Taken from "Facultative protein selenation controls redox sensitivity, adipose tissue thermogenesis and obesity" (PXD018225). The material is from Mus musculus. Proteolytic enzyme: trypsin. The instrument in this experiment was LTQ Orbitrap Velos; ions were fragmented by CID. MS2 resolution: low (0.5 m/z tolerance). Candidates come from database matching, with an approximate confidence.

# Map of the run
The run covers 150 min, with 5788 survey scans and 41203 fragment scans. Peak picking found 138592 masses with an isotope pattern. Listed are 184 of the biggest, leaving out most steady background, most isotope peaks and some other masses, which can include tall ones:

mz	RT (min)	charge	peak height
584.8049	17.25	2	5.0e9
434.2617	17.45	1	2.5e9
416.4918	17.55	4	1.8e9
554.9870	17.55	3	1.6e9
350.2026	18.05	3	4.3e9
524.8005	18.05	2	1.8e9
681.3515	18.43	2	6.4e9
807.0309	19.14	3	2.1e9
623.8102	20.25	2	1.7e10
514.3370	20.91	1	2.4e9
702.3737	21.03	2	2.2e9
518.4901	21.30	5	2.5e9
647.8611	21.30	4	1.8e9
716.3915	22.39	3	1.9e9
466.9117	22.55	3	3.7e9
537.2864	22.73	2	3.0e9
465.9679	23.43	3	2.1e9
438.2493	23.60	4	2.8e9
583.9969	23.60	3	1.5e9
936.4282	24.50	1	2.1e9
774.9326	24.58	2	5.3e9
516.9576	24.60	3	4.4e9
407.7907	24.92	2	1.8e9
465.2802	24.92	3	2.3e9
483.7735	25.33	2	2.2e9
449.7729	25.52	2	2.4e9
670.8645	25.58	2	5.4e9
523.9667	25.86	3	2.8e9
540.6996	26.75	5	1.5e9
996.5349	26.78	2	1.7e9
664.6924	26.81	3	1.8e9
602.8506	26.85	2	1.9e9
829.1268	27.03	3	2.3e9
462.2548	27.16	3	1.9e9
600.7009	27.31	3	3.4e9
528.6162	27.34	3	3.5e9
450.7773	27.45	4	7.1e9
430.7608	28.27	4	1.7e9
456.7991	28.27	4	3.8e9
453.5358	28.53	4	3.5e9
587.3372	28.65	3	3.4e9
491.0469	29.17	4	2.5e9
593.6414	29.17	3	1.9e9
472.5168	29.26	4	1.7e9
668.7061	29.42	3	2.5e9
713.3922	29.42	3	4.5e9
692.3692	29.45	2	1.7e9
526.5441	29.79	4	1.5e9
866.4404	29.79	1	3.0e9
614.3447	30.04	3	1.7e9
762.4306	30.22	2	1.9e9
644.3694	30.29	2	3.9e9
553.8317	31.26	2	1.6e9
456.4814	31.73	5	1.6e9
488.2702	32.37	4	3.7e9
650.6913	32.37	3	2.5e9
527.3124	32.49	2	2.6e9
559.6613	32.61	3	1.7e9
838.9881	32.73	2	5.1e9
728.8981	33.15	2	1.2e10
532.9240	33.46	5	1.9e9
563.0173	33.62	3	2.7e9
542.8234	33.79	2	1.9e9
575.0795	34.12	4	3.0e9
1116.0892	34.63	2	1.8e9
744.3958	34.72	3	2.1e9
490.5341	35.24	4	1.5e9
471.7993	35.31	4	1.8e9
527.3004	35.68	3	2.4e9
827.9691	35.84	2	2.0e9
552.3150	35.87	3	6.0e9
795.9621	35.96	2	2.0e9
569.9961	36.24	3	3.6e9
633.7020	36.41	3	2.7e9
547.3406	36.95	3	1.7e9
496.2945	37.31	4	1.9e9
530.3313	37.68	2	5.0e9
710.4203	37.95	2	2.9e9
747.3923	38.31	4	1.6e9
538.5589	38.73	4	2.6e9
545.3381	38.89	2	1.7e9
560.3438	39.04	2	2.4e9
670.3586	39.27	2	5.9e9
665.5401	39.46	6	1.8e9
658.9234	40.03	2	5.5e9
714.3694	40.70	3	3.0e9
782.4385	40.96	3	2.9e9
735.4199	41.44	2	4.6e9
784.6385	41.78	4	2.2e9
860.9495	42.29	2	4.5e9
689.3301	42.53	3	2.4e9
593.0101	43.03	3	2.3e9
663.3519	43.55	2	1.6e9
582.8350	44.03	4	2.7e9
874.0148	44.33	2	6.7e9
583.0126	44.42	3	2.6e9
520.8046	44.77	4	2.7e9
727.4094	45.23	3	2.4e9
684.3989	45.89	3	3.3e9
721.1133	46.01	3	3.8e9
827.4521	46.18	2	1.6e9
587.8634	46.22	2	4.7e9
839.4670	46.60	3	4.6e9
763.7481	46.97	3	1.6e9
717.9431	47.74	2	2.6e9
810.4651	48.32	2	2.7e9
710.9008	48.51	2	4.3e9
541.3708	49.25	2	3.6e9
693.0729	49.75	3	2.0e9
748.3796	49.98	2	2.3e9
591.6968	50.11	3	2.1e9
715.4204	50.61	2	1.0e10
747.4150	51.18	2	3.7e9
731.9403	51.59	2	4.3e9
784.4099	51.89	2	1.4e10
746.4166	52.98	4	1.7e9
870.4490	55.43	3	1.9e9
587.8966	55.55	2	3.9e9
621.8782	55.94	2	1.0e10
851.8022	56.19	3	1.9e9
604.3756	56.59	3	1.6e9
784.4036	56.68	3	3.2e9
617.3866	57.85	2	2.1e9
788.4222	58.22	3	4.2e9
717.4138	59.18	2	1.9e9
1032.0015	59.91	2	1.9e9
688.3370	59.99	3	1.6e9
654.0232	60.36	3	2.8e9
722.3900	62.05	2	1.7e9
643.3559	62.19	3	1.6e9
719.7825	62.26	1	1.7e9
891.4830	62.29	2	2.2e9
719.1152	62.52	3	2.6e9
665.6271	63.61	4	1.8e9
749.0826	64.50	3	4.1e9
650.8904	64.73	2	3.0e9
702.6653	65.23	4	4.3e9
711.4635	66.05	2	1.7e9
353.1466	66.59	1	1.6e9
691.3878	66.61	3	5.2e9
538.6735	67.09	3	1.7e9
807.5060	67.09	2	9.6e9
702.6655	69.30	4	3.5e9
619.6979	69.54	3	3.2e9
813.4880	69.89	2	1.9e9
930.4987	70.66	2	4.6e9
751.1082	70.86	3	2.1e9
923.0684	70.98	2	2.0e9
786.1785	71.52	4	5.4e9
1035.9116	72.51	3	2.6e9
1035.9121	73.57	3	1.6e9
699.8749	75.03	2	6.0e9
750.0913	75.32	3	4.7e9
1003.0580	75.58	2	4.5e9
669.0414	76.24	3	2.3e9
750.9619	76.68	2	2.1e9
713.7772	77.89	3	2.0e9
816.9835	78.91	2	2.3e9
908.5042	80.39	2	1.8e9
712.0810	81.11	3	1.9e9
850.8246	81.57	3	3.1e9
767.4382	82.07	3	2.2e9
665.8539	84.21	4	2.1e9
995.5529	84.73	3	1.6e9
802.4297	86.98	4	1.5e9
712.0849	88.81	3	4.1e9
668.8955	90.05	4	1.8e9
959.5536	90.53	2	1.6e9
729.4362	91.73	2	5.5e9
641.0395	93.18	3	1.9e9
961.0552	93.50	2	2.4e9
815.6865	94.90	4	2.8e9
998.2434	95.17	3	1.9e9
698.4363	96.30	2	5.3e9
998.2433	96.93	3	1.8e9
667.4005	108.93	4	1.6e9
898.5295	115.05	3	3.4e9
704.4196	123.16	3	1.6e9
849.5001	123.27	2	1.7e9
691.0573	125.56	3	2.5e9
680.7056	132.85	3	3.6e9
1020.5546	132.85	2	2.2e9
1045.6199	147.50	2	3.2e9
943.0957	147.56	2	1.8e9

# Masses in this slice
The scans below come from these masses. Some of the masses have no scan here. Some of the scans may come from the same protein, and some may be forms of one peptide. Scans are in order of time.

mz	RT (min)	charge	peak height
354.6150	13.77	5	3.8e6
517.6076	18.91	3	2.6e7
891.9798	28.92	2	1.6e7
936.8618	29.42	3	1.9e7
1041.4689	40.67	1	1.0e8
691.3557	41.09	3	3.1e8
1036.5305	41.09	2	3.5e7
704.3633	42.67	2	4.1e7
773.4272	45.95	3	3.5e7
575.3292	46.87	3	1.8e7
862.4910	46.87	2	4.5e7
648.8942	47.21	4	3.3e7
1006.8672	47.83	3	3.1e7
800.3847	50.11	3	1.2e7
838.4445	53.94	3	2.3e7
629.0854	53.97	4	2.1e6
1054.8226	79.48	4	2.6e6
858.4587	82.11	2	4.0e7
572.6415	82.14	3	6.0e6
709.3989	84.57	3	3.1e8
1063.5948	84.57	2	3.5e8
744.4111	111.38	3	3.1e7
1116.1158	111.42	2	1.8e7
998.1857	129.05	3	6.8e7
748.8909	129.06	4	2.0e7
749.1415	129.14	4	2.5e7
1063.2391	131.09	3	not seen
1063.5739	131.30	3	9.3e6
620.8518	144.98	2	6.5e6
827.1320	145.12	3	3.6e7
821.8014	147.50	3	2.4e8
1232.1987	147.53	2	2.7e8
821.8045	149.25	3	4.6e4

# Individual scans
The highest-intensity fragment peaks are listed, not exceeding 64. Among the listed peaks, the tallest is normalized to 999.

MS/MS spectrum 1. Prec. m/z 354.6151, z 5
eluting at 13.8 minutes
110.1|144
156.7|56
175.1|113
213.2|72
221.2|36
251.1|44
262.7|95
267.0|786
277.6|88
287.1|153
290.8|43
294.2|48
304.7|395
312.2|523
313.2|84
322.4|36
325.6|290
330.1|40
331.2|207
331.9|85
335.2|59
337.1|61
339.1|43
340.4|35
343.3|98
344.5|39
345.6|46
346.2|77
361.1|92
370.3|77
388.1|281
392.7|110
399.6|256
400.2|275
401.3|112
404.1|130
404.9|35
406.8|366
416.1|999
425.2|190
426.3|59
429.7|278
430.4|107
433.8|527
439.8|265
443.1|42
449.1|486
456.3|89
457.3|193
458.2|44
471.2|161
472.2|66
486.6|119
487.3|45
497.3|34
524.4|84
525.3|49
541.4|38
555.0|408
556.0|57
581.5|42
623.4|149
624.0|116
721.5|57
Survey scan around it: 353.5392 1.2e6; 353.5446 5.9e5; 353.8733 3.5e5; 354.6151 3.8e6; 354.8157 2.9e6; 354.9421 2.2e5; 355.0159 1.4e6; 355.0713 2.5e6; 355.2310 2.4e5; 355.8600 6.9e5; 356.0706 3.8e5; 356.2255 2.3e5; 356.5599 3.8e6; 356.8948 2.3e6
Fragment assignments:
175.1,y1
312.2,y2
156.7,y2++
425.2,y3
213.2,y3++
524.4,y4
262.7,y4++
331.2,y5++
399.6,y6++
267.0,y6+++
456.3,y7++
581.5,y9++
388.1,y9+++
433.8,y10+++
400.2,b2
471.2,b3
721.5,b5
361.1,b5++
429.7,b6++
555.0,b8++
623.4,b9++
416.1,b9+++
449.1,b10+++
294.2,y2-H2O
287.1,b1 or b6+++
304.7,b4++ or y7+++
486.6,b7++ or b11+++
110.1,immonium H
426.3,y3 isotope
472.2,b3 isotope
Best candidate: [+229.1629]-GLAHLHIHHVIHR, 0.99
From: Mitogen-activated protein kinase kinase kinase kinase 4 (Map4k4, P97820)

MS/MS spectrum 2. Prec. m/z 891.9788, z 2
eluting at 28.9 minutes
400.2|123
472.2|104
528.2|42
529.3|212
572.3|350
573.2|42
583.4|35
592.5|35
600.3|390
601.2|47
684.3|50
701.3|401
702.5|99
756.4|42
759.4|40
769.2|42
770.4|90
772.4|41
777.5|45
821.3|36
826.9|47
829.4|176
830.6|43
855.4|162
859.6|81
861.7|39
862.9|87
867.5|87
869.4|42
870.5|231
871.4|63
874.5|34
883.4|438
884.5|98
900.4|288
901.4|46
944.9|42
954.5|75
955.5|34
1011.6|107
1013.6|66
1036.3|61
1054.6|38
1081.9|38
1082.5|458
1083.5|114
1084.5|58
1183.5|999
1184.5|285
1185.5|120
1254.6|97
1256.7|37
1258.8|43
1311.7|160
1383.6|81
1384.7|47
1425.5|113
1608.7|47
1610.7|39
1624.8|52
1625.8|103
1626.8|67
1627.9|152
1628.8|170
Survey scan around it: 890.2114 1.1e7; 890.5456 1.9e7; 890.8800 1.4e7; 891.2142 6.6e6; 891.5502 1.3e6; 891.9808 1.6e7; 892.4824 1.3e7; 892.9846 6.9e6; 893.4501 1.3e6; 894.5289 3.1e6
Fragment assignments:
400.2,y4
701.3,y7
772.4,y8
829.4,y9
900.4,y10
1013.6,y11
1183.5,y13
592.5,y13++
1254.6,y14
1311.7,y15
472.2,b3
529.3,b4
600.3,b5
770.4,b7
954.5,b9
1011.6,b10
1082.5,b11
1383.6,b14
1608.7,b17
684.3,y7-NH3
583.4,b5-NH3
572.3,a5
855.4,a8
601.2,b5 isotope
702.5,y7 isotope
830.6,y9 isotope
901.4,y10 isotope
955.5,b9 isotope
1083.5,b11 isotope
1184.5,y13 isotope
1384.7,b14 isotope
Best candidate: [+229.1629]-GANGAP[+15.9949]GIAGAPGFPGAR, 0.75; something unlisted, 0.25
From: Collagen alpha-1(I) chain (Col1a1, P11087), if the peptide is right

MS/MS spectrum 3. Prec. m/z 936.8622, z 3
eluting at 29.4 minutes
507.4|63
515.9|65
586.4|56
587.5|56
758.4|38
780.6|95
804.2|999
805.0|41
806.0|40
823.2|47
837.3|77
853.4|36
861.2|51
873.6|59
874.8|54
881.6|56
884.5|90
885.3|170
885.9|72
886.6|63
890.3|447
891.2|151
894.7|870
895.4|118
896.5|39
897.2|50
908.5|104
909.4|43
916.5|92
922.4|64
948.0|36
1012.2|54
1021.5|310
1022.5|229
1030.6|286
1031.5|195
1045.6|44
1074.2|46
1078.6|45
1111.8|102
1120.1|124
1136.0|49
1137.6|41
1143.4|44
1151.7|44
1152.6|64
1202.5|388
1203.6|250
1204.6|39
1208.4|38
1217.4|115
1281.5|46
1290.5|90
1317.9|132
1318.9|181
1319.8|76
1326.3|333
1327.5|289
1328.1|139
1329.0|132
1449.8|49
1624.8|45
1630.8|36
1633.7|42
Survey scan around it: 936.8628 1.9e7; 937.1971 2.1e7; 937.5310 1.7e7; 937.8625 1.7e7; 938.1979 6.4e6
Fragment assignments:
507.4,y2
908.5,y6
1021.5,y7
804.2,y10++
890.3,y12++
1012.2,y14++
1111.8,y17++
587.5,b1
1030.6,b6
515.9,b6++
1202.5,b8
780.6,b9++
894.7,b11++
1151.7,b16++
1217.4,b17++
909.4,y6 isotope
1022.5,y7 isotope
1031.5,b6 isotope
1203.6,b8 isotope
Best candidate: [+229.1629]-K[+229.1629]GAAEDGDK[+229.1629]LDIGNTEMK[+229.1629], 0.99
From: B-cell receptor-associated protein 31 (Bcap31, Q61335)

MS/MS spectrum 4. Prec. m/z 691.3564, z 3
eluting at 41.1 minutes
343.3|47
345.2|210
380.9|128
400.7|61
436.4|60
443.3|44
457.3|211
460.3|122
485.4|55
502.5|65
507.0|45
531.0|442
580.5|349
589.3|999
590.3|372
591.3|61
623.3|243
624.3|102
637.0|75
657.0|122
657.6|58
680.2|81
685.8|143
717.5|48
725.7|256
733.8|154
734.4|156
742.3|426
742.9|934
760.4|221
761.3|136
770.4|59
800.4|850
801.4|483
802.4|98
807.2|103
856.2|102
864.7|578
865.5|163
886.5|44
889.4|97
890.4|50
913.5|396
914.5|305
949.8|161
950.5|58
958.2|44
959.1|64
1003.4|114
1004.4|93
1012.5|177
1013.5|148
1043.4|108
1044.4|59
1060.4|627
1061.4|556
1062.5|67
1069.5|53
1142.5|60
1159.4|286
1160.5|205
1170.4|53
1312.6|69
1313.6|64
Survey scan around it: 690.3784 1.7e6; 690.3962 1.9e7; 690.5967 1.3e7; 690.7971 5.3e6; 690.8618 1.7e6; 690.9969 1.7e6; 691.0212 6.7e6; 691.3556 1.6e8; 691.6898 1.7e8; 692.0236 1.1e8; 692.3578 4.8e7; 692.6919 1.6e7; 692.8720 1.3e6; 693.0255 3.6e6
Fragment assignments:
345.2,y3
460.3,y4
623.3,y5
760.4,y6
380.9,y6++
889.4,y7
1003.4,y8
1060.4,y9
531.0,y9++
1159.4,y10
580.5,y10++
637.0,y11++
742.3,y13++
343.3,b1
589.3,b3
800.4,b5
913.5,b6
1012.5,b7
1069.5,b8
1312.6,b10
657.0,b10++
725.7,b11++
807.2,b12++
864.7,b13++
949.8,b15++
1043.4,y9-NH3
1142.5,y10-NH3
590.3,b3 isotope
624.3,y5 isotope
761.3,y6 isotope
801.4,b5 isotope
890.4,y7 isotope
1004.4,y8 isotope
1044.4,y9-NH3 isotope
1160.5,y10 isotope
1313.6,b10 isotope
Best candidate: [+229.1629]-IMDPNIVGNEHYDVAR, 0.99
From: ATP synthase F(1) complex catalytic subunit beta, mitochondrial (Atp5f1b, P56480)

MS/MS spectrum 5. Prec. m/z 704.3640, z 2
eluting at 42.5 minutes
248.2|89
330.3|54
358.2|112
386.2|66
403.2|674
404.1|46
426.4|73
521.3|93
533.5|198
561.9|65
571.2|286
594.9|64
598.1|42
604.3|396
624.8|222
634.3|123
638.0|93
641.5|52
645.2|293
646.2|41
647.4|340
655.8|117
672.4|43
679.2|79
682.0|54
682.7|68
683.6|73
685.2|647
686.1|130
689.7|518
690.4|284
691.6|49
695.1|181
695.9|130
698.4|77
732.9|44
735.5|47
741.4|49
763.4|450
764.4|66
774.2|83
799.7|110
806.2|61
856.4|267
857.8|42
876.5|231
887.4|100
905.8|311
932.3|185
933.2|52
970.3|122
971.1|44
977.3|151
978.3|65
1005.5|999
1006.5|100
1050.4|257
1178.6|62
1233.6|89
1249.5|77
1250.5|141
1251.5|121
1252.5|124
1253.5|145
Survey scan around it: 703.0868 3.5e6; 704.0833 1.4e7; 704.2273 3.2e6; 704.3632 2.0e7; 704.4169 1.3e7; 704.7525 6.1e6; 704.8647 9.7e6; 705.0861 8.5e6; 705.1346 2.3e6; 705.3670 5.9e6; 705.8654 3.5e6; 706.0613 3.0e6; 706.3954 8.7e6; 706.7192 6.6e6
Fragment assignments:
403.2,y2
645.2,y4
774.2,y5
887.4,y6
1050.4,y7
358.2,b1
521.3,b2
634.3,b3
763.4,b4
876.5,b5
1005.5,b6
1233.6,b7
386.2,y2-NH3
330.3,a1
735.5,a4
404.1,y2 isotope
646.2,y4 isotope
764.4,b4 isotope
1006.5,b6 isotope
Best candidate: [+229.1629]-QYLELEC[+125.0477]R, 0.99
From: Serine/threonine-protein kinase TAO1 (Taok1, Q5F2E8)

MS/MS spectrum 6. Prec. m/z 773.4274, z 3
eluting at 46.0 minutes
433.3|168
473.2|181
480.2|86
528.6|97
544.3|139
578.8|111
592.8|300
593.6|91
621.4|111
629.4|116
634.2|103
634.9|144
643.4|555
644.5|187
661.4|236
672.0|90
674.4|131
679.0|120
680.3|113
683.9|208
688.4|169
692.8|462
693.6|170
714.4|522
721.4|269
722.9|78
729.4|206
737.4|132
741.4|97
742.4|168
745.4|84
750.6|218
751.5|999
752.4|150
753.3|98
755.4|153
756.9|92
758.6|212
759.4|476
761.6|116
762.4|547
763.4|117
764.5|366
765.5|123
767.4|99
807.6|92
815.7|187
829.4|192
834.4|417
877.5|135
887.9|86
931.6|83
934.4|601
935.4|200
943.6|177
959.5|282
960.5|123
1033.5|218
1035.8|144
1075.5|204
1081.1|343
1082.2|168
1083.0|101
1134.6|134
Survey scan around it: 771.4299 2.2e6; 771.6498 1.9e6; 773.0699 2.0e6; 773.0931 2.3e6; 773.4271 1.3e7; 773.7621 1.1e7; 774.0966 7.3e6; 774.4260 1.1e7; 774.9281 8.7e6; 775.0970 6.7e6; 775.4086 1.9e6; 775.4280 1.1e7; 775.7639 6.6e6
Fragment assignments:
433.3,y2
661.4,y3
762.4,y4
877.5,y5
934.4,y6
1033.5,y7
1134.6,y8
959.5,b6
592.8,b8++
643.4,b9++
692.8,b10++
721.4,b11++
829.4,b13++
943.6,b14++
745.4,y4-NH3
763.4,y4 isotope
935.4,y6 isotope
960.5,b6 isotope
Best candidate: [+229.1629]-LRPLSYPQTVGDTC[+125.0477]GK[+229.1629], 0.99
From: small monomeric GTPase (Rac1, Q3TLP8)

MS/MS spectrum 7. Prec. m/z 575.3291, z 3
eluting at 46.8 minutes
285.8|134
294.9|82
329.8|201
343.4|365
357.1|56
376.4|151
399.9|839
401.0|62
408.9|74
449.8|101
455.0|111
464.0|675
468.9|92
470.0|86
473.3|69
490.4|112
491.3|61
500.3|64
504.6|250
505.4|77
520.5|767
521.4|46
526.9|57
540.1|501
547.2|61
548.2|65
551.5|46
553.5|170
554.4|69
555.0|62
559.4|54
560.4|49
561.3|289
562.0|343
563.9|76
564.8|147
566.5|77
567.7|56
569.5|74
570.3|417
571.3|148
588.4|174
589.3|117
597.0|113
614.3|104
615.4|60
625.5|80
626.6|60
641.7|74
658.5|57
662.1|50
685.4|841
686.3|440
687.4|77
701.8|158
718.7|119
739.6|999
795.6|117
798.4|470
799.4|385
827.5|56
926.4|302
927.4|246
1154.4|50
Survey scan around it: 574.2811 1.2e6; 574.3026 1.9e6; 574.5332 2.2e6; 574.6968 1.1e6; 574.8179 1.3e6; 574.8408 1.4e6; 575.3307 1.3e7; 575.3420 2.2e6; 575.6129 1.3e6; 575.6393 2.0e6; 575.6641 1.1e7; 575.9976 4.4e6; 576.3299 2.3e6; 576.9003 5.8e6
Fragment assignments:
473.3,y4
570.3,y5
285.8,y5++
399.9,y7++
500.3,b3
614.3,b4
718.7,b12++
343.4,y6++ or b5++
464.0,y8++ or b7++
520.5,y9++ or b8++
685.4,b5 or y6
798.4,y7 or b6
926.4,y8 or b7
571.3,y5 isotope
Best candidate: [+229.1629]-NGVNALQLDPALNR, 0.99
From: WD repeat-containing protein 48 (Wdr48, Q8BH57)

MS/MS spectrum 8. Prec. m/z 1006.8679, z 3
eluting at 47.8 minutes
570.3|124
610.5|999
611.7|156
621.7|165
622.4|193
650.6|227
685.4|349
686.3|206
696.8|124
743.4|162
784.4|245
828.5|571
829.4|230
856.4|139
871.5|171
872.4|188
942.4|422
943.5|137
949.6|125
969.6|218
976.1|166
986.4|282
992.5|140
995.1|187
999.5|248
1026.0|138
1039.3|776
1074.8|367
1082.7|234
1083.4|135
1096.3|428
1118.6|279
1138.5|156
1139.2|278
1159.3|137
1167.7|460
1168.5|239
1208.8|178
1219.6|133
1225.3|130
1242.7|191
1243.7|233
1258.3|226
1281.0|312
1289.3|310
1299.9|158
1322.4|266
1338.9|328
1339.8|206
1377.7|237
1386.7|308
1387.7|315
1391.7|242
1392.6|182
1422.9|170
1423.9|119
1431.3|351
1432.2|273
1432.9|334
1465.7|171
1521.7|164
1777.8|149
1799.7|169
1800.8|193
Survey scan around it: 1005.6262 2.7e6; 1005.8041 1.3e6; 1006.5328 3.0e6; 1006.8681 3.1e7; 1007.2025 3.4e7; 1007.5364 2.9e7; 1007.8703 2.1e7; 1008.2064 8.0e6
Fragment assignments:
828.5,y7
1242.7,y11
1299.9,y12
650.6,y12++
1039.3,y21++
1074.8,y22++
1138.5,y24++
743.4,b6
871.5,b8
942.4,b9
999.5,b10
1521.7,b16
1096.3,b23++
1208.8,b26++
1258.3,b27++
1322.4,b29++
829.4,y7 isotope
943.5,b9 isotope
Best candidate: [+229.1629]-GNDGAVGAAGPP[+15.9949]GPTGPTGPP[+15.9949]GFPGAVGAK[+229.1629], 0.25; [+229.1629]-GNDGAVGAAGP[+15.9949]PGPTGPTGPP[+15.9949]GFPGAVGAK[+229.1629], 0.10; something unlisted, 0.65
From: Collagen alpha-1(I) chain (Col1a1, P11087), if the peptide is right

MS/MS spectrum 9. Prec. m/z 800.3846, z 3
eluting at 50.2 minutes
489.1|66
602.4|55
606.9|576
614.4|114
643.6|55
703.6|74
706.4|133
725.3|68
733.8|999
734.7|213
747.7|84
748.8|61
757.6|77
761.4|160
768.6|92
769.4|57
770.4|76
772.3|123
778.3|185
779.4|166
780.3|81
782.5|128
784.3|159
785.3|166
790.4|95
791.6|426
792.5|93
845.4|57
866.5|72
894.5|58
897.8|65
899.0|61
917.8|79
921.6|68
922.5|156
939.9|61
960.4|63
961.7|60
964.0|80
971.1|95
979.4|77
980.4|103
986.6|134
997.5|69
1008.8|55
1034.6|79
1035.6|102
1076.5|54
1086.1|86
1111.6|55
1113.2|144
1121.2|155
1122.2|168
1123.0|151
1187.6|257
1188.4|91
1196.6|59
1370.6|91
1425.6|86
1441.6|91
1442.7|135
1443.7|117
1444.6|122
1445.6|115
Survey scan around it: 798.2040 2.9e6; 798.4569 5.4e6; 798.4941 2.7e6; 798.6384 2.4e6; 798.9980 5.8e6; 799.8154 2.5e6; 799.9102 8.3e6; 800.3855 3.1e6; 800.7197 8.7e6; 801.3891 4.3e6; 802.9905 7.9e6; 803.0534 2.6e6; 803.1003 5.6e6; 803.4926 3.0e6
Fragment assignments:
606.9,y10++
778.3,y13++
964.0,y16++
845.4,b6
1187.6,b9
1113.2,b18++
939.9,b15-H2O++
1188.4,b9 isotope
Best candidate: [+229.1629]-GVSGSC[+125.0477]NIDVVC[+125.0477]PEGDGRR, 0.60; something unlisted, 0.40
From: Protease 1 (P15636, Achromobacter lyticus), a common contaminant, if the peptide is right

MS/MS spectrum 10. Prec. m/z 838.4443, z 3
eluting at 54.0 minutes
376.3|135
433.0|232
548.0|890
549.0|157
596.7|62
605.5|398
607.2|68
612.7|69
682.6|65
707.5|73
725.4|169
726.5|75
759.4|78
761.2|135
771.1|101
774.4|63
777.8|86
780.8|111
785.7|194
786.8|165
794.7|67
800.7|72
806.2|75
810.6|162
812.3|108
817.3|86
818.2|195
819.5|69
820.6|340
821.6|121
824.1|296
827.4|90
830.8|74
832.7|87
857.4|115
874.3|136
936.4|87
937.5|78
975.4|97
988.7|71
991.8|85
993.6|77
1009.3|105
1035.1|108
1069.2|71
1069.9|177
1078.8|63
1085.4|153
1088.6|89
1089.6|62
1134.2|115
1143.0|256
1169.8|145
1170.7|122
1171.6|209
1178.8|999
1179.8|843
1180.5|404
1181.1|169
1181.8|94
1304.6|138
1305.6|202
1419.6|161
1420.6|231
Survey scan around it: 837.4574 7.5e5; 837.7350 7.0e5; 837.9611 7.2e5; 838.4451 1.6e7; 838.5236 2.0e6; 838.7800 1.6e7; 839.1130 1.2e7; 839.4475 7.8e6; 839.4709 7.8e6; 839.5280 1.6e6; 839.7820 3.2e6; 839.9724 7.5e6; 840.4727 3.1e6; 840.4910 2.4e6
Fragment assignments:
376.3,y1
433.0,y3++
993.6,y4
548.0,y5++
605.5,y6++
820.6,y10++
1085.4,y14++
874.3,b5
975.4,b6
1088.6,b7
1304.6,b9
1419.6,b10
1069.9,b14++
1171.6,b8-H2O
832.7,precursor-H2O+++
1089.6,b7 isotope
Best candidate: [+229.1629]-DTSC[+125.0477]LTLTDDTEMK[+229.1629]K[+229.1629], 0.99
From: Zinc finger CCCH domain-containing protein 11A (Zc3h11a, Q6NZF1)

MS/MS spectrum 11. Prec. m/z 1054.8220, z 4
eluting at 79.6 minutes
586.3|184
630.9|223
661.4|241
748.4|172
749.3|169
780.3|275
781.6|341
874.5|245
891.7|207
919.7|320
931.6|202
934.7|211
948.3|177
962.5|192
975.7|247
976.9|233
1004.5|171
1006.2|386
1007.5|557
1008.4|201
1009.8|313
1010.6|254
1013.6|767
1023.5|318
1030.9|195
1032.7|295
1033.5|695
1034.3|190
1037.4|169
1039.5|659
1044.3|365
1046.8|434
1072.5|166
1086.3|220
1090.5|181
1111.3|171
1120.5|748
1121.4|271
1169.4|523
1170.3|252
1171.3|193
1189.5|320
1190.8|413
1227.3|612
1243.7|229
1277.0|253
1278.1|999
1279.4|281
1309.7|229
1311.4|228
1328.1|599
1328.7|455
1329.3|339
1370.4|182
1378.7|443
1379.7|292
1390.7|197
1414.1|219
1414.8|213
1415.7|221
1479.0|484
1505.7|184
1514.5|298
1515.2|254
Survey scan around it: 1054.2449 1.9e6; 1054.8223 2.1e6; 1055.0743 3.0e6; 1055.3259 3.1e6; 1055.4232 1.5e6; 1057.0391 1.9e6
Fragment assignments:
1414.8,y9
1006.2,y15++
780.3,y18+++
1227.3,y19++
1278.1,y20++
1328.1,y21++
1378.7,y22++
919.7,y22+++
1479.0,y24++
1514.5,y25++
661.4,b5
748.4,b6
1090.5,b10
1189.5,b11
1072.5,b10-H2O
1415.7,y9 isotope
Best candidate: [+229.1629]-GSASESPSASVAEATTTDVQ[+0.9840]VTPTALLQLDREQIRK[+229.1629], 0.45; [+229.1629]-GSASESPSASVAEATTTDVQVTPTALLQLDREQIRK[+229.1629] selected as M+1, 0.20; [+229.1629]-GSASESPSASVAEATTTDVQVTPTALLQLDREQ[+0.9840]IRK[+229.1629], 0.10; [+229.1629]-GSASESPSASVAEATTTDVQVTPTALLQ[+0.9840]LDREQIRK[+229.1629], 0.10; something unlisted, 0.15
From: Ribosomal L1 domain-containing protein 1 (Rsl1d1, Q8BVY0)

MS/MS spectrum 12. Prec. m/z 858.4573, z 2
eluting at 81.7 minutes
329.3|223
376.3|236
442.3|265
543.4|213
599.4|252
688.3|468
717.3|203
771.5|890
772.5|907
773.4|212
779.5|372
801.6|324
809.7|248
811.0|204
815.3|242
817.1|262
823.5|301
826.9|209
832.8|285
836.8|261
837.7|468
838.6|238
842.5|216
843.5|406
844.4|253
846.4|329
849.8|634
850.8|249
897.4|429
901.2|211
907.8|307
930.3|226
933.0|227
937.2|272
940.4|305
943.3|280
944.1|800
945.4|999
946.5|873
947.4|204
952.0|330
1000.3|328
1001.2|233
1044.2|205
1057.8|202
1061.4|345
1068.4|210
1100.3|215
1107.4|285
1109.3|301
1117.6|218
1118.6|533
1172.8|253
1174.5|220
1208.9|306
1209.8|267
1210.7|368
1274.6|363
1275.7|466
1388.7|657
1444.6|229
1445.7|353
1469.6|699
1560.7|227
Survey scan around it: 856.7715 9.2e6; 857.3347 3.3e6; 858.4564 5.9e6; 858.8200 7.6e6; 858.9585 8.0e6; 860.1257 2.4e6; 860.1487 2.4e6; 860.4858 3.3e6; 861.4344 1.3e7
Fragment assignments:
599.4,y4
945.4,y7
1274.6,y10
329.3,b1
442.3,b2
543.4,b3
771.5,b5
1117.6,b8
849.8,precursor-H2O++
Best candidate: [+229.1629]-VLTLDTMNPC[+125.0477]VR, 0.98
From: Alanine aminotransferase 1 (Gpt, Q8QZR5)

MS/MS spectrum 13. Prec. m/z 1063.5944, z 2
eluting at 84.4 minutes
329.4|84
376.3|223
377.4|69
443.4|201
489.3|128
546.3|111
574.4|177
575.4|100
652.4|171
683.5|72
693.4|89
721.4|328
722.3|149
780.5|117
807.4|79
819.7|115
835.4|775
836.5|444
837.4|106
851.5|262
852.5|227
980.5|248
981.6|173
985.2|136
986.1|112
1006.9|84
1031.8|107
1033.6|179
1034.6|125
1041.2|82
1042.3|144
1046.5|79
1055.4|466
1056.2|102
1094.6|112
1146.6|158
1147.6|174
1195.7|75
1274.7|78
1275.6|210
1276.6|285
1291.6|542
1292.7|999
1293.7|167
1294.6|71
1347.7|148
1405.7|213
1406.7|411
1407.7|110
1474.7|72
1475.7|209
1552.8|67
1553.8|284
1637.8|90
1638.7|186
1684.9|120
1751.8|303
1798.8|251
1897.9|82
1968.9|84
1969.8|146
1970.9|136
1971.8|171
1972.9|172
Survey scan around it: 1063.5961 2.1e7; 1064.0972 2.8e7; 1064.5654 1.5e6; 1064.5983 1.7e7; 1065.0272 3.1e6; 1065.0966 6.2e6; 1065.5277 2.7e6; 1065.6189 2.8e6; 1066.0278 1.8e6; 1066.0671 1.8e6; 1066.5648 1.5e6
Fragment assignments:
376.3,y1
489.3,y2
652.4,y3
780.5,y4
851.5,y5
980.5,y6
1291.6,y9
1405.7,y10
1552.8,y11
329.4,b1
443.4,b2
574.4,b3
721.4,b4
835.4,b5
1033.6,b7
1146.6,b8
1275.6,b9
1474.7,b11
1637.8,b12
1274.7,y9-NH3
546.3,a3
693.4,a4
807.4,a5
1055.4,precursor-NH3++
377.4,y1 isotope
722.3,b4 isotope
836.5,b5 isotope
981.6,y6 isotope
1034.6,b7 isotope
Best candidate: [+229.1629]-VNMFNPTLEAQYIK[+229.1629], 0.99
From: Lactadherin (Mfge8, P21956)

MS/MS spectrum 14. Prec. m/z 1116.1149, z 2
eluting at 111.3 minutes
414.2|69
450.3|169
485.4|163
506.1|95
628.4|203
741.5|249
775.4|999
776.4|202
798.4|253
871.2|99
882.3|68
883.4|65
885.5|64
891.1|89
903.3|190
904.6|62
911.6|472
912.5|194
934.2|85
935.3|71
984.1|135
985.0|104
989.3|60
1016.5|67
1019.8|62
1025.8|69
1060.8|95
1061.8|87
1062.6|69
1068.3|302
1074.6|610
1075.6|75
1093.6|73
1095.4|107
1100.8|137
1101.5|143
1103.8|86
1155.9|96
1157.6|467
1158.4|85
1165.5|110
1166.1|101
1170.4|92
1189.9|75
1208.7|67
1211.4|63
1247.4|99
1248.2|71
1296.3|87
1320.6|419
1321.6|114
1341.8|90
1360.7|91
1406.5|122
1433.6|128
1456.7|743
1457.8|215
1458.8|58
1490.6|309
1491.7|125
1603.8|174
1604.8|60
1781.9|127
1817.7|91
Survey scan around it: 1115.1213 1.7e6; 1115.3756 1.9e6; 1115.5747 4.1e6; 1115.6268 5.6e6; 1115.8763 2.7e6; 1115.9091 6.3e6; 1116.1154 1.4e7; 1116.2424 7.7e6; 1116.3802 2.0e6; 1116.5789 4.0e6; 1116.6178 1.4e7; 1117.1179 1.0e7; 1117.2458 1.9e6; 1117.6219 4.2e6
Fragment assignments:
450.3,y4
775.4,y7
989.3,y9
1157.6,y11
1320.6,y12
1433.6,y13
1490.6,y14
1603.8,y15
1817.7,y17
414.2,b2
485.4,b3
628.4,b4
741.5,b5
798.4,b6
911.6,b7
1074.6,b8
1341.8,b11
1456.7,b12
1781.9,b15
776.4,y7 isotope
912.5,b7 isotope
1075.6,b8 isotope
1158.4,y11 isotope
1321.6,y12 isotope
1457.8,b12 isotope
1491.7,y14 isotope
1604.8,y15 isotope
Best candidate: [+229.1629]-AIAE[+14.0157]LGIYPAVDPLDSTSR, 0.90
From: ATP synthase F(1) complex catalytic subunit beta, mitochondrial (Atp5f1b, P56480)

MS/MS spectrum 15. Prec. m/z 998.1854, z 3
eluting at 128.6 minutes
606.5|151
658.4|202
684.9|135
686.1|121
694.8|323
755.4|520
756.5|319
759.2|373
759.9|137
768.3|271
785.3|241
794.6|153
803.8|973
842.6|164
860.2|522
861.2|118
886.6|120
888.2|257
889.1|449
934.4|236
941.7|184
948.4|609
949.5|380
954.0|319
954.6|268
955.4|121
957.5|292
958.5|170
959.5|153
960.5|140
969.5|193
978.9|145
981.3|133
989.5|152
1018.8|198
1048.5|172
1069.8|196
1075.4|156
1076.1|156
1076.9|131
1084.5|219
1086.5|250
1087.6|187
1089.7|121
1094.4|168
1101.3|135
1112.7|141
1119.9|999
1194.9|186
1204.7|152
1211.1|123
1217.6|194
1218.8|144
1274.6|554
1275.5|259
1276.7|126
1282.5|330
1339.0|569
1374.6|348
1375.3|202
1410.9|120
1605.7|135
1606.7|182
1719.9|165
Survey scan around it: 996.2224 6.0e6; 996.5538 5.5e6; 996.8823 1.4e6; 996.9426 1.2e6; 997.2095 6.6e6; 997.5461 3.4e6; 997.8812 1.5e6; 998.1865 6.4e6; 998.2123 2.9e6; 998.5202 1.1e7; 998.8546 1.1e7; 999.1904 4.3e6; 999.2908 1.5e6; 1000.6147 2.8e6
Fragment assignments:
658.4,y6
755.4,y7
957.5,y9
1086.5,y10
1217.6,y11
1274.6,y12
694.8,y13++
785.3,b5
948.4,b6
860.2,b13++
954.0,b15++
1018.8,b16++
1076.1,b17++
1119.9,b18++
1339.0,b22++
1374.6,b23++
794.6,b12-H2O++ or y15-H2O++
803.8,y15++ or b12++
1282.5,y23++ or b21++
1605.7,y15 or b12
756.5,y7 isotope
949.5,b6 isotope
958.5,y9 isotope
1087.6,y10 isotope
1275.5,y12 isotope
Best candidate: [+229.1629]-EAQVQYPLQTFAIGMEDSPDLLAAR, 0.99
From: Asparagine synthetase [glutamine-hydrolyzing] (Asns, Q61024)

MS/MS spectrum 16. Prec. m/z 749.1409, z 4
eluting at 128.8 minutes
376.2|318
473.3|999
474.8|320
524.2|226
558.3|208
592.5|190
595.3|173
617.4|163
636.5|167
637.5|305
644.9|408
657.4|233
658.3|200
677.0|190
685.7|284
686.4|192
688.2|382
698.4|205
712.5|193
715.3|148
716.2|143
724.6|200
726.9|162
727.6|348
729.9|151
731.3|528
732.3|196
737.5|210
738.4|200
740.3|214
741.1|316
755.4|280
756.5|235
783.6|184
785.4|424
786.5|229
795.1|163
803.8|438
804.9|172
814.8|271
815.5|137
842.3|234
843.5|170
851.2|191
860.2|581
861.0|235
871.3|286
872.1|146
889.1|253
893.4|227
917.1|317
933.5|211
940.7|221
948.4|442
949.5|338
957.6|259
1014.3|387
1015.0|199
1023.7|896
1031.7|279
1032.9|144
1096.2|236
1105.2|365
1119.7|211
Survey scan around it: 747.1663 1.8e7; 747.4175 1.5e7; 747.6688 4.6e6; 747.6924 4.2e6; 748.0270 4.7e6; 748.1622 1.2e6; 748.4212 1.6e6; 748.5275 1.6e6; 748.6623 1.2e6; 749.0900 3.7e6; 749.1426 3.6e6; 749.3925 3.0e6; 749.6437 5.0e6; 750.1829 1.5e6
Fragment assignments:
755.4,y7
842.3,y8
957.6,y9
729.9,y14++
558.3,b3
657.4,b4
785.4,b5
948.4,b6
860.2,b13++
1119.7,b18++
803.8,y15++ or b12++
786.5,b5 isotope
949.5,b6 isotope
Best candidate: [+229.1629]-EAQVQYPLQTFAIGMEDSPDLLAAR selected as M+1, 0.85; something unlisted, 0.15
From: Asparagine synthetase [glutamine-hydrolyzing] (Asns, Q61024)

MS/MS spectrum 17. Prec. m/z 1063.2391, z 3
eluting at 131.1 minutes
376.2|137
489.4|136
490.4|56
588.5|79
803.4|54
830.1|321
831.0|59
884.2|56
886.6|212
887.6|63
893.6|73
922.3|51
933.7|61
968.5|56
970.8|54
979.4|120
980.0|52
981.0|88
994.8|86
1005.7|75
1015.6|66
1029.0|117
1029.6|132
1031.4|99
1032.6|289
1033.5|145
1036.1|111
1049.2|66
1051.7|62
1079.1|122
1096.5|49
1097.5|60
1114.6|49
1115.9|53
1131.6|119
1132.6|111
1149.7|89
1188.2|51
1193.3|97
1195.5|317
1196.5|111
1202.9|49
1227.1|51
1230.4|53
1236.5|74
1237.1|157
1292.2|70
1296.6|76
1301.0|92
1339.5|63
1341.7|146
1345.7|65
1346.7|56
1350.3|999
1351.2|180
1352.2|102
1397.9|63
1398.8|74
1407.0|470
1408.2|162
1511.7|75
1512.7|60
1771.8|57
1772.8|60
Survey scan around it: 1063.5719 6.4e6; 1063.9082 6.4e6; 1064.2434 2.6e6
Fragment assignments:
376.2,y1
489.4,y2
588.5,y3
803.4,y5
1032.6,y7
1131.6,y8
1345.7,y10
968.5,b8
1096.5,b9
1195.5,b10
1296.6,b11
1511.7,b13
830.1,b14++
1771.8,b15
886.6,b15++
922.3,b16++
979.4,b17++
1029.0,b18++
1193.3,b21++
1237.1,b22++
1301.0,b23++
1350.3,b24++
1407.0,b25++
1015.6,y7-NH3
1114.6,y8-NH3
1398.8,y11-H2O
1397.9,b25-H2O++
490.4,y2 isotope
1033.5,y7 isotope
1196.5,b10 isotope
1346.7,y10 isotope
1512.7,b13 isotope
1772.8,b15 isotope
Best candidate: [+229.1629]-TGPPGEEAQVTSQFIADVVDNSQVIK[+229.1629], 0.99
From: Exosome complex component RRP43 (Exosc8, Q9D753)

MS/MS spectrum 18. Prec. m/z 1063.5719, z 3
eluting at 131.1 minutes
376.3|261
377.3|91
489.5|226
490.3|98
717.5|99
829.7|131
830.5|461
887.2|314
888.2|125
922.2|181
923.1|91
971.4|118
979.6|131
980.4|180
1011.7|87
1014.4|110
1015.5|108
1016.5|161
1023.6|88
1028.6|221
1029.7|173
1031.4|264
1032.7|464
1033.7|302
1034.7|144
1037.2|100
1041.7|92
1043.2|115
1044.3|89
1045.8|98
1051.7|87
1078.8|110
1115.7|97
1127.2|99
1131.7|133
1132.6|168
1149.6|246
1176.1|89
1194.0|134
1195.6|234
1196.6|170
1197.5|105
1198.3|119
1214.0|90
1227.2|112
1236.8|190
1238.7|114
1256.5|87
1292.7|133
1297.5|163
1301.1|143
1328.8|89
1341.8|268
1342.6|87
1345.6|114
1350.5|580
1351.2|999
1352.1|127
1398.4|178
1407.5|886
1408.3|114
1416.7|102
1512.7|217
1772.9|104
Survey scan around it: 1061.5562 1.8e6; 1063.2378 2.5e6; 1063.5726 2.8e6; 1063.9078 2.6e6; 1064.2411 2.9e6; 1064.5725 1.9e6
Compared with scan 17, the neutral mass is about 1.00 Da heavier. Shared peaks include that scan's b23++, b24++, b25++, y1, y2, y7, y8 and y10.
Fragment assignments:
376.3,y1
489.5,y2
1032.7,y7
1131.7,y8
1345.6,y10
1416.7,y11
1297.5,b11
1512.7,b13
830.5,b14++
1772.9,b15
887.2,b15++
980.4,b17++
1194.0,b21++
1301.1,b23++
1350.5,b24++
1407.5,b25++
1328.8,y10-NH3
1341.8,b24-H2O++
1398.4,b25-H2O++
377.3,y1 isotope
490.3,y2 isotope
1033.7,y7 isotope
Best candidate: [+229.1629]-TGPPGEEAQ[+0.9840]VTSQFIADVVDNSQVIK[+229.1629], 0.60; [+229.1629]-TGPPGEEAQVTSQ[+0.9840]FIADVVDNSQVIK[+229.1629], 0.15; something unlisted, 0.25
From: Exosome complex component RRP43 (Exosc8, Q9D753), if the peptide is right

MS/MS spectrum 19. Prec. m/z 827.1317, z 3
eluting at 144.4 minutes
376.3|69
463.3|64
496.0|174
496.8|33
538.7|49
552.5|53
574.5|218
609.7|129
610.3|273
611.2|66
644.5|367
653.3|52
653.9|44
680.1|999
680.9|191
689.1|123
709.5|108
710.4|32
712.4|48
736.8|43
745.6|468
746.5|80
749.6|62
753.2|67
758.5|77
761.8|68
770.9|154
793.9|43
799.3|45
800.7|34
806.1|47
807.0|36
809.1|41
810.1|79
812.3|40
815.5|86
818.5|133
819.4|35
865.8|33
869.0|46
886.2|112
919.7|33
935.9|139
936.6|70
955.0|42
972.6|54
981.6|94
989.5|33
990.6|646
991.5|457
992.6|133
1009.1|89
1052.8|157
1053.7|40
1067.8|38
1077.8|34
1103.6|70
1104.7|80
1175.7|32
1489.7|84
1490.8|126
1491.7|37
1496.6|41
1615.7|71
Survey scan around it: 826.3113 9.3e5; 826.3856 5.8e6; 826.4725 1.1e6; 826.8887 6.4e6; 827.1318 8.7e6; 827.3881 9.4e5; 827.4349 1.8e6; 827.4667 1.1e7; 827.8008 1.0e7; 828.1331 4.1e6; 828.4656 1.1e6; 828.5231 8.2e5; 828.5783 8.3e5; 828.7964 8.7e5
Fragment assignments:
376.3,y1
463.3,y2
610.3,y3
709.5,y4
990.6,y7
496.0,y7++
1103.6,y8
552.5,y8++
574.5,b8++
609.7,b9++
653.3,b10++
689.1,b11++
1489.7,b12
745.6,b12++
793.9,b13++
886.2,b15++
935.9,b16++
1052.8,b18++
972.6,y7-H2O
644.5,b10-H2O++
680.1,b11-H2O++
611.2,y3 isotope
710.4,y4 isotope
991.5,y7 isotope
Best candidate: [+229.1629]-YAIC[+125.0477]SALAASALPALVM[+15.9949]SK[+229.1629], 0.90
From: Large ribosomal subunit protein uL4 (Rpl4, Q9D8E6)

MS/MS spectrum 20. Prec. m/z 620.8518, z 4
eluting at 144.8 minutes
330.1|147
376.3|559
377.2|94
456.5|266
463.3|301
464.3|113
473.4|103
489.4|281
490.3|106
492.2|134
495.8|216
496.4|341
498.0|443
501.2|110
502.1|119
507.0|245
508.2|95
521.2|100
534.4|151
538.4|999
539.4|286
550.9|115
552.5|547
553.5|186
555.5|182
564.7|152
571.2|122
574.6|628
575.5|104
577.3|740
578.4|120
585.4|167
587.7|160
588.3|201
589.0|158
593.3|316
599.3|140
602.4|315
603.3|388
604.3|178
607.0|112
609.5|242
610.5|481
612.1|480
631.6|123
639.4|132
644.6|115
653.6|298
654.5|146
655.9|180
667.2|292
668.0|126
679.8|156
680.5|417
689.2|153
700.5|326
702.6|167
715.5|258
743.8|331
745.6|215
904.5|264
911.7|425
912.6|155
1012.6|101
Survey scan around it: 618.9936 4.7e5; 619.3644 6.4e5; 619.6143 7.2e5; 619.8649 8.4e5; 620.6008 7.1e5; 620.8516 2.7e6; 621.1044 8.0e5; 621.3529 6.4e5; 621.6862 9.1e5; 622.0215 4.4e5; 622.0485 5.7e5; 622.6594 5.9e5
Fragment assignments:
376.3,y1
463.3,y2
610.5,y3
552.5,y8++
631.6,y10++
667.2,y11++
702.6,y12++
577.3,b3
653.6,b10++
689.2,b11++
745.6,b12++
377.2,y1 isotope
578.4,b3 isotope
Best candidate: [+229.1629]-YAIC[+125.0477]SALAASALPALVM[+15.9949]SK[+229.1629] selected as M+1, 0.98
From: Large ribosomal subunit protein uL4 (Rpl4, Q9D8E6)

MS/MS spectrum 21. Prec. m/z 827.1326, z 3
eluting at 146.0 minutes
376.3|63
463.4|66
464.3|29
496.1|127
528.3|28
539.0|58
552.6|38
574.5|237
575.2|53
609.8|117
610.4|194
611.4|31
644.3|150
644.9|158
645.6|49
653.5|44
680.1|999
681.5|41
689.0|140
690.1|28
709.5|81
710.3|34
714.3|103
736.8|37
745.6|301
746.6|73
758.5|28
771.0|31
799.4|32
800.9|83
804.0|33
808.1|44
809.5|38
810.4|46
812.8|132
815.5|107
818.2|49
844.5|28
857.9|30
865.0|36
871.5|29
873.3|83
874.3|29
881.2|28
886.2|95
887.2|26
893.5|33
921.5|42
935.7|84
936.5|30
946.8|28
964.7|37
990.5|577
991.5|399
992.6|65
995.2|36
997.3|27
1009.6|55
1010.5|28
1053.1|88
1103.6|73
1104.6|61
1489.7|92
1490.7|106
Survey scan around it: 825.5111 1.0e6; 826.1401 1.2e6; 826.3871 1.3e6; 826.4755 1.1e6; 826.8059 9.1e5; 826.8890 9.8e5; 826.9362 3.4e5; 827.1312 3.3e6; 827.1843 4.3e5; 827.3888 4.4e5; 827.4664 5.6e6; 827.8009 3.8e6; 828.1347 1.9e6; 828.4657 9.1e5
The same precursor as scan 19, but 2 min later. Shared peaks include that scan's y1, y2, y3, y4, y7, y7++, y8 and y8++.
Fragment assignments:
376.3,y1
463.4,y2
610.4,y3
709.5,y4
893.5,y6
990.5,y7
496.1,y7++
1103.6,y8
552.6,y8++
574.5,b8++
609.8,b9++
653.5,b10++
689.0,b11++
1489.7,b12
745.6,b12++
886.2,b15++
935.7,b16++
644.3,b10-H2O++
680.1,b11-H2O++
611.4,y3 isotope
991.5,y7 isotope
1104.6,y8 isotope
1490.7,b12 isotope
Best candidate: [+229.1629]-YAIC[+125.0477]SALAASALPALVM[+15.9949]SK[+229.1629], 0.99
From: Large ribosomal subunit protein uL4 (Rpl4, Q9D8E6)

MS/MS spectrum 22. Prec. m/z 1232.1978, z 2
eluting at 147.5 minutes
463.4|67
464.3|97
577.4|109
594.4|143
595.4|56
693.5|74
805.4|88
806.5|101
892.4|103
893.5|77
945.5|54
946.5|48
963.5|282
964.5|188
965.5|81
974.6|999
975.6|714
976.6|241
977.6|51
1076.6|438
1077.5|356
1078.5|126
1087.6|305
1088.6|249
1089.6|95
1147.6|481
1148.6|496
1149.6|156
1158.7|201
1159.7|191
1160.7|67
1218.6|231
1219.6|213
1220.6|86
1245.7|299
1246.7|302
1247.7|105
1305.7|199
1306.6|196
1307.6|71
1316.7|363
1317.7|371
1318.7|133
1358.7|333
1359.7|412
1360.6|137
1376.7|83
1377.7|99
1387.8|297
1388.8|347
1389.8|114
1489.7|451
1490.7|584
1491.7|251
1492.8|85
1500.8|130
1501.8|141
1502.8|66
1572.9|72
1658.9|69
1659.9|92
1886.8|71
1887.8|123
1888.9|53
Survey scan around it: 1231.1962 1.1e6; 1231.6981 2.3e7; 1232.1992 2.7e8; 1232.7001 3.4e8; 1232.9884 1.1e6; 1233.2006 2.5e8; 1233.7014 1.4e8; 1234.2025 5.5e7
Relative to scan 19, this peptide measures about 15.99 Da lighter. The peaks in common include scan 19's b12 and y2. Moved by the same mass: that scan's y3 to 594.4, y4 to 693.5, y7 to 974.6, y8 to 1087.6.
Fragment assignments:
463.4,y2
594.4,y3
693.5,y4
806.5,y5
974.6,y7
1087.6,y8
1158.7,y9
1245.7,y10
1316.7,y11
1387.8,y12
1500.8,y13
1658.9,y15
464.3,b2
577.4,b3
805.4,b4
892.4,b5
963.5,b6
1076.6,b7
1147.6,b8
1218.6,b9
1305.7,b10
1376.7,b11
1489.7,b12
945.5,b6-H2O
1358.7,b11-H2O
595.4,y3 isotope
964.5,b6 isotope
975.6,y7 isotope
1077.5,b7 isotope
1088.6,y8 isotope
1219.6,b9 isotope
1306.6,b10 isotope
1317.7,y11 isotope
1501.8,y13 isotope
Best candidate: [+229.1629]-YAIC[+125.0477]SALAASALPALVMSK[+229.1629], 0.99
From: Large ribosomal subunit protein uL4 (Rpl4, Q9D8E6)

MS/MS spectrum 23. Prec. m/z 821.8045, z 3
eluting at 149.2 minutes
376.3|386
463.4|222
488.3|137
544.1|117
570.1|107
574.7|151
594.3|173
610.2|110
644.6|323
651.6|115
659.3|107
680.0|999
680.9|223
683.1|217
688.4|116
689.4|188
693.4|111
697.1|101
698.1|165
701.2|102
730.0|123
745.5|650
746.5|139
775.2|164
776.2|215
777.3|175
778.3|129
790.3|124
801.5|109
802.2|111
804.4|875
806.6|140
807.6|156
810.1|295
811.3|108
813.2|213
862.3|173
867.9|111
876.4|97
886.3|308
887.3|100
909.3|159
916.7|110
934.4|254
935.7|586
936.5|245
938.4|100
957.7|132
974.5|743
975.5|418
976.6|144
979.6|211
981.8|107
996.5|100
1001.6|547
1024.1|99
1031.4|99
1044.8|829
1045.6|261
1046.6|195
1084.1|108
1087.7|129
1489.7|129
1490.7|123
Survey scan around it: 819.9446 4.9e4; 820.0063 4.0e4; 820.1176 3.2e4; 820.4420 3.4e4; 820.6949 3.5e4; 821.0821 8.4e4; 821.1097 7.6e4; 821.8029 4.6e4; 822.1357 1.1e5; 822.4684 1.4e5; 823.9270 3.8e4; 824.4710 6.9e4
The same neutral mass as scan 22, at another charge, but 2 min later. The peaks in common include that scan's b12, y2, y3, y4, y5, y7 and y8.
Fragment assignments:
376.3,y1
463.4,y2
594.3,y3
693.4,y4
806.6,y5
974.5,y7
1087.7,y8
659.3,y11++
610.2,b9++
1489.7,b12
745.5,b12++
886.3,b15++
935.7,b16++
1044.8,b18++
644.6,b10-H2O++
680.0,b11-H2O++
975.5,y7 isotope
1490.7,b12 isotope
Best candidate: [+229.1629]-YAIC[+125.0477]SALAASALPALVMSK[+229.1629], 0.90
From: Large ribosomal subunit protein uL4 (Rpl4, Q9D8E6)

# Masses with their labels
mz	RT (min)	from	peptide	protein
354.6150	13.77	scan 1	[+229.1629]-GLAHLHIHHVIHR	Map4k4
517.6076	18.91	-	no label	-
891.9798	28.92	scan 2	[+229.1629]-GANGAP[+15.9949]GIAGAPGFPGAR (uncertain)	Col1a1, if the peptide is right
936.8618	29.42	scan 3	[+229.1629]-K[+229.1629]GAAEDGDK[+229.1629]LDIGNTEMK[+229.1629]	Bcap31
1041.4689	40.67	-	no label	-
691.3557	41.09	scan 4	[+229.1629]-IMDPNIVGNEHYDVAR	Atp5f1b
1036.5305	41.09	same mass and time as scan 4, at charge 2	[+229.1629]-IMDPNIVGNEHYDVAR	Atp5f1b
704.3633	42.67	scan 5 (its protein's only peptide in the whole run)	[+229.1629]-QYLELEC[+125.0477]R	Taok1 (rests on one peptide)
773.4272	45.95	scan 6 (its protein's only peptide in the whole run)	[+229.1629]-LRPLSYPQTVGDTC[+125.0477]GK[+229.1629]	Rac1 (rests on one peptide)
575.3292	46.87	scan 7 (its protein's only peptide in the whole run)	[+229.1629]-NGVNALQLDPALNR	Wdr48 (rests on one peptide)
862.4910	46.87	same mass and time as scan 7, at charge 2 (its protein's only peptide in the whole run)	[+229.1629]-NGVNALQLDPALNR	Wdr48 (rests on one peptide)
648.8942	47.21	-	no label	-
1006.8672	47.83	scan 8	[+229.1629]-GNDGAVGAAGPP[+15.9949]GPTGPTGPP[+15.9949]GFPGAVGAK[+229.1629] (only a guess)	Col1a1, if the peptide is right
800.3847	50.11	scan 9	[+229.1629]-GVSGSC[+125.0477]NIDVVC[+125.0477]PEGDGRR (uncertain)	Protease 1 (P15636) of Achromobacter lyticus, a contaminant, if the peptide is right
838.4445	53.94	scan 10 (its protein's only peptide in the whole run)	[+229.1629]-DTSC[+125.0477]LTLTDDTEMK[+229.1629]K[+229.1629]	Zc3h11a (rests on one peptide)
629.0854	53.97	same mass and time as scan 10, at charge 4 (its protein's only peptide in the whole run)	[+229.1629]-DTSC[+125.0477]LTLTDDTEMK[+229.1629]K[+229.1629]	Zc3h11a (rests on one peptide)
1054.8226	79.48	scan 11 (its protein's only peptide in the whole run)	[+229.1629]-GSASESPSASVAEATTTDVQ[+0.9840]VTPTALLQLDREQIRK[+229.1629] (modification uncertain)	Rsl1d1 (rests on one peptide)
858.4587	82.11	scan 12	[+229.1629]-VLTLDTMNPC[+125.0477]VR	Gpt
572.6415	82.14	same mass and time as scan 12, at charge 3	[+229.1629]-VLTLDTMNPC[+125.0477]VR	Gpt
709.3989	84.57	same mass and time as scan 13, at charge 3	[+229.1629]-VNMFNPTLEAQYIK[+229.1629]	Mfge8
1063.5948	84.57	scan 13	[+229.1629]-VNMFNPTLEAQYIK[+229.1629]	Mfge8
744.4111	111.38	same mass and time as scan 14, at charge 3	[+229.1629]-AIAE[+14.0157]LGIYPAVDPLDSTSR	Atp5f1b
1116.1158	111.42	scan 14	[+229.1629]-AIAE[+14.0157]LGIYPAVDPLDSTSR	Atp5f1b
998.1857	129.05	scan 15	[+229.1629]-EAQVQYPLQTFAIGMEDSPDLLAAR	Asns
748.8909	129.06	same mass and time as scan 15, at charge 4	[+229.1629]-EAQVQYPLQTFAIGMEDSPDLLAAR	Asns
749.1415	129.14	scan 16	[+229.1629]-EAQVQYPLQTFAIGMEDSPDLLAAR selected as M+1	Asns
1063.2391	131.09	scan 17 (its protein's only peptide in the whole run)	[+229.1629]-TGPPGEEAQVTSQFIADVVDNSQVIK[+229.1629]	Exosc8 (rests on one peptide)
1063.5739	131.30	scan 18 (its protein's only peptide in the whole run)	[+229.1629]-TGPPGEEAQ[+0.9840]VTSQFIADVVDNSQVIK[+229.1629] (uncertain)	Exosc8, if the peptide is right (rests on one peptide)
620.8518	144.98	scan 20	[+229.1629]-YAIC[+125.0477]SALAASALPALVM[+15.9949]SK[+229.1629] selected as M+1	Rpl4
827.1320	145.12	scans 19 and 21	[+229.1629]-YAIC[+125.0477]SALAASALPALVM[+15.9949]SK[+229.1629]	Rpl4
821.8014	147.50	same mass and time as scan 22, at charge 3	[+229.1629]-YAIC[+125.0477]SALAASALPALVMSK[+229.1629]	Rpl4
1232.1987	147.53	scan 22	[+229.1629]-YAIC[+125.0477]SALAASALPALVMSK[+229.1629]	Rpl4
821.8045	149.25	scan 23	[+229.1629]-YAIC[+125.0477]SALAASALPALVMSK[+229.1629]	Rpl4

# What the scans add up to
- Scans 4 and 14: 2 peptides of ATP synthase F(1) complex catalytic subunit beta, mitochondrial (Atp5f1b, P56480). These scans cover residues 388-422 of its 529 residues.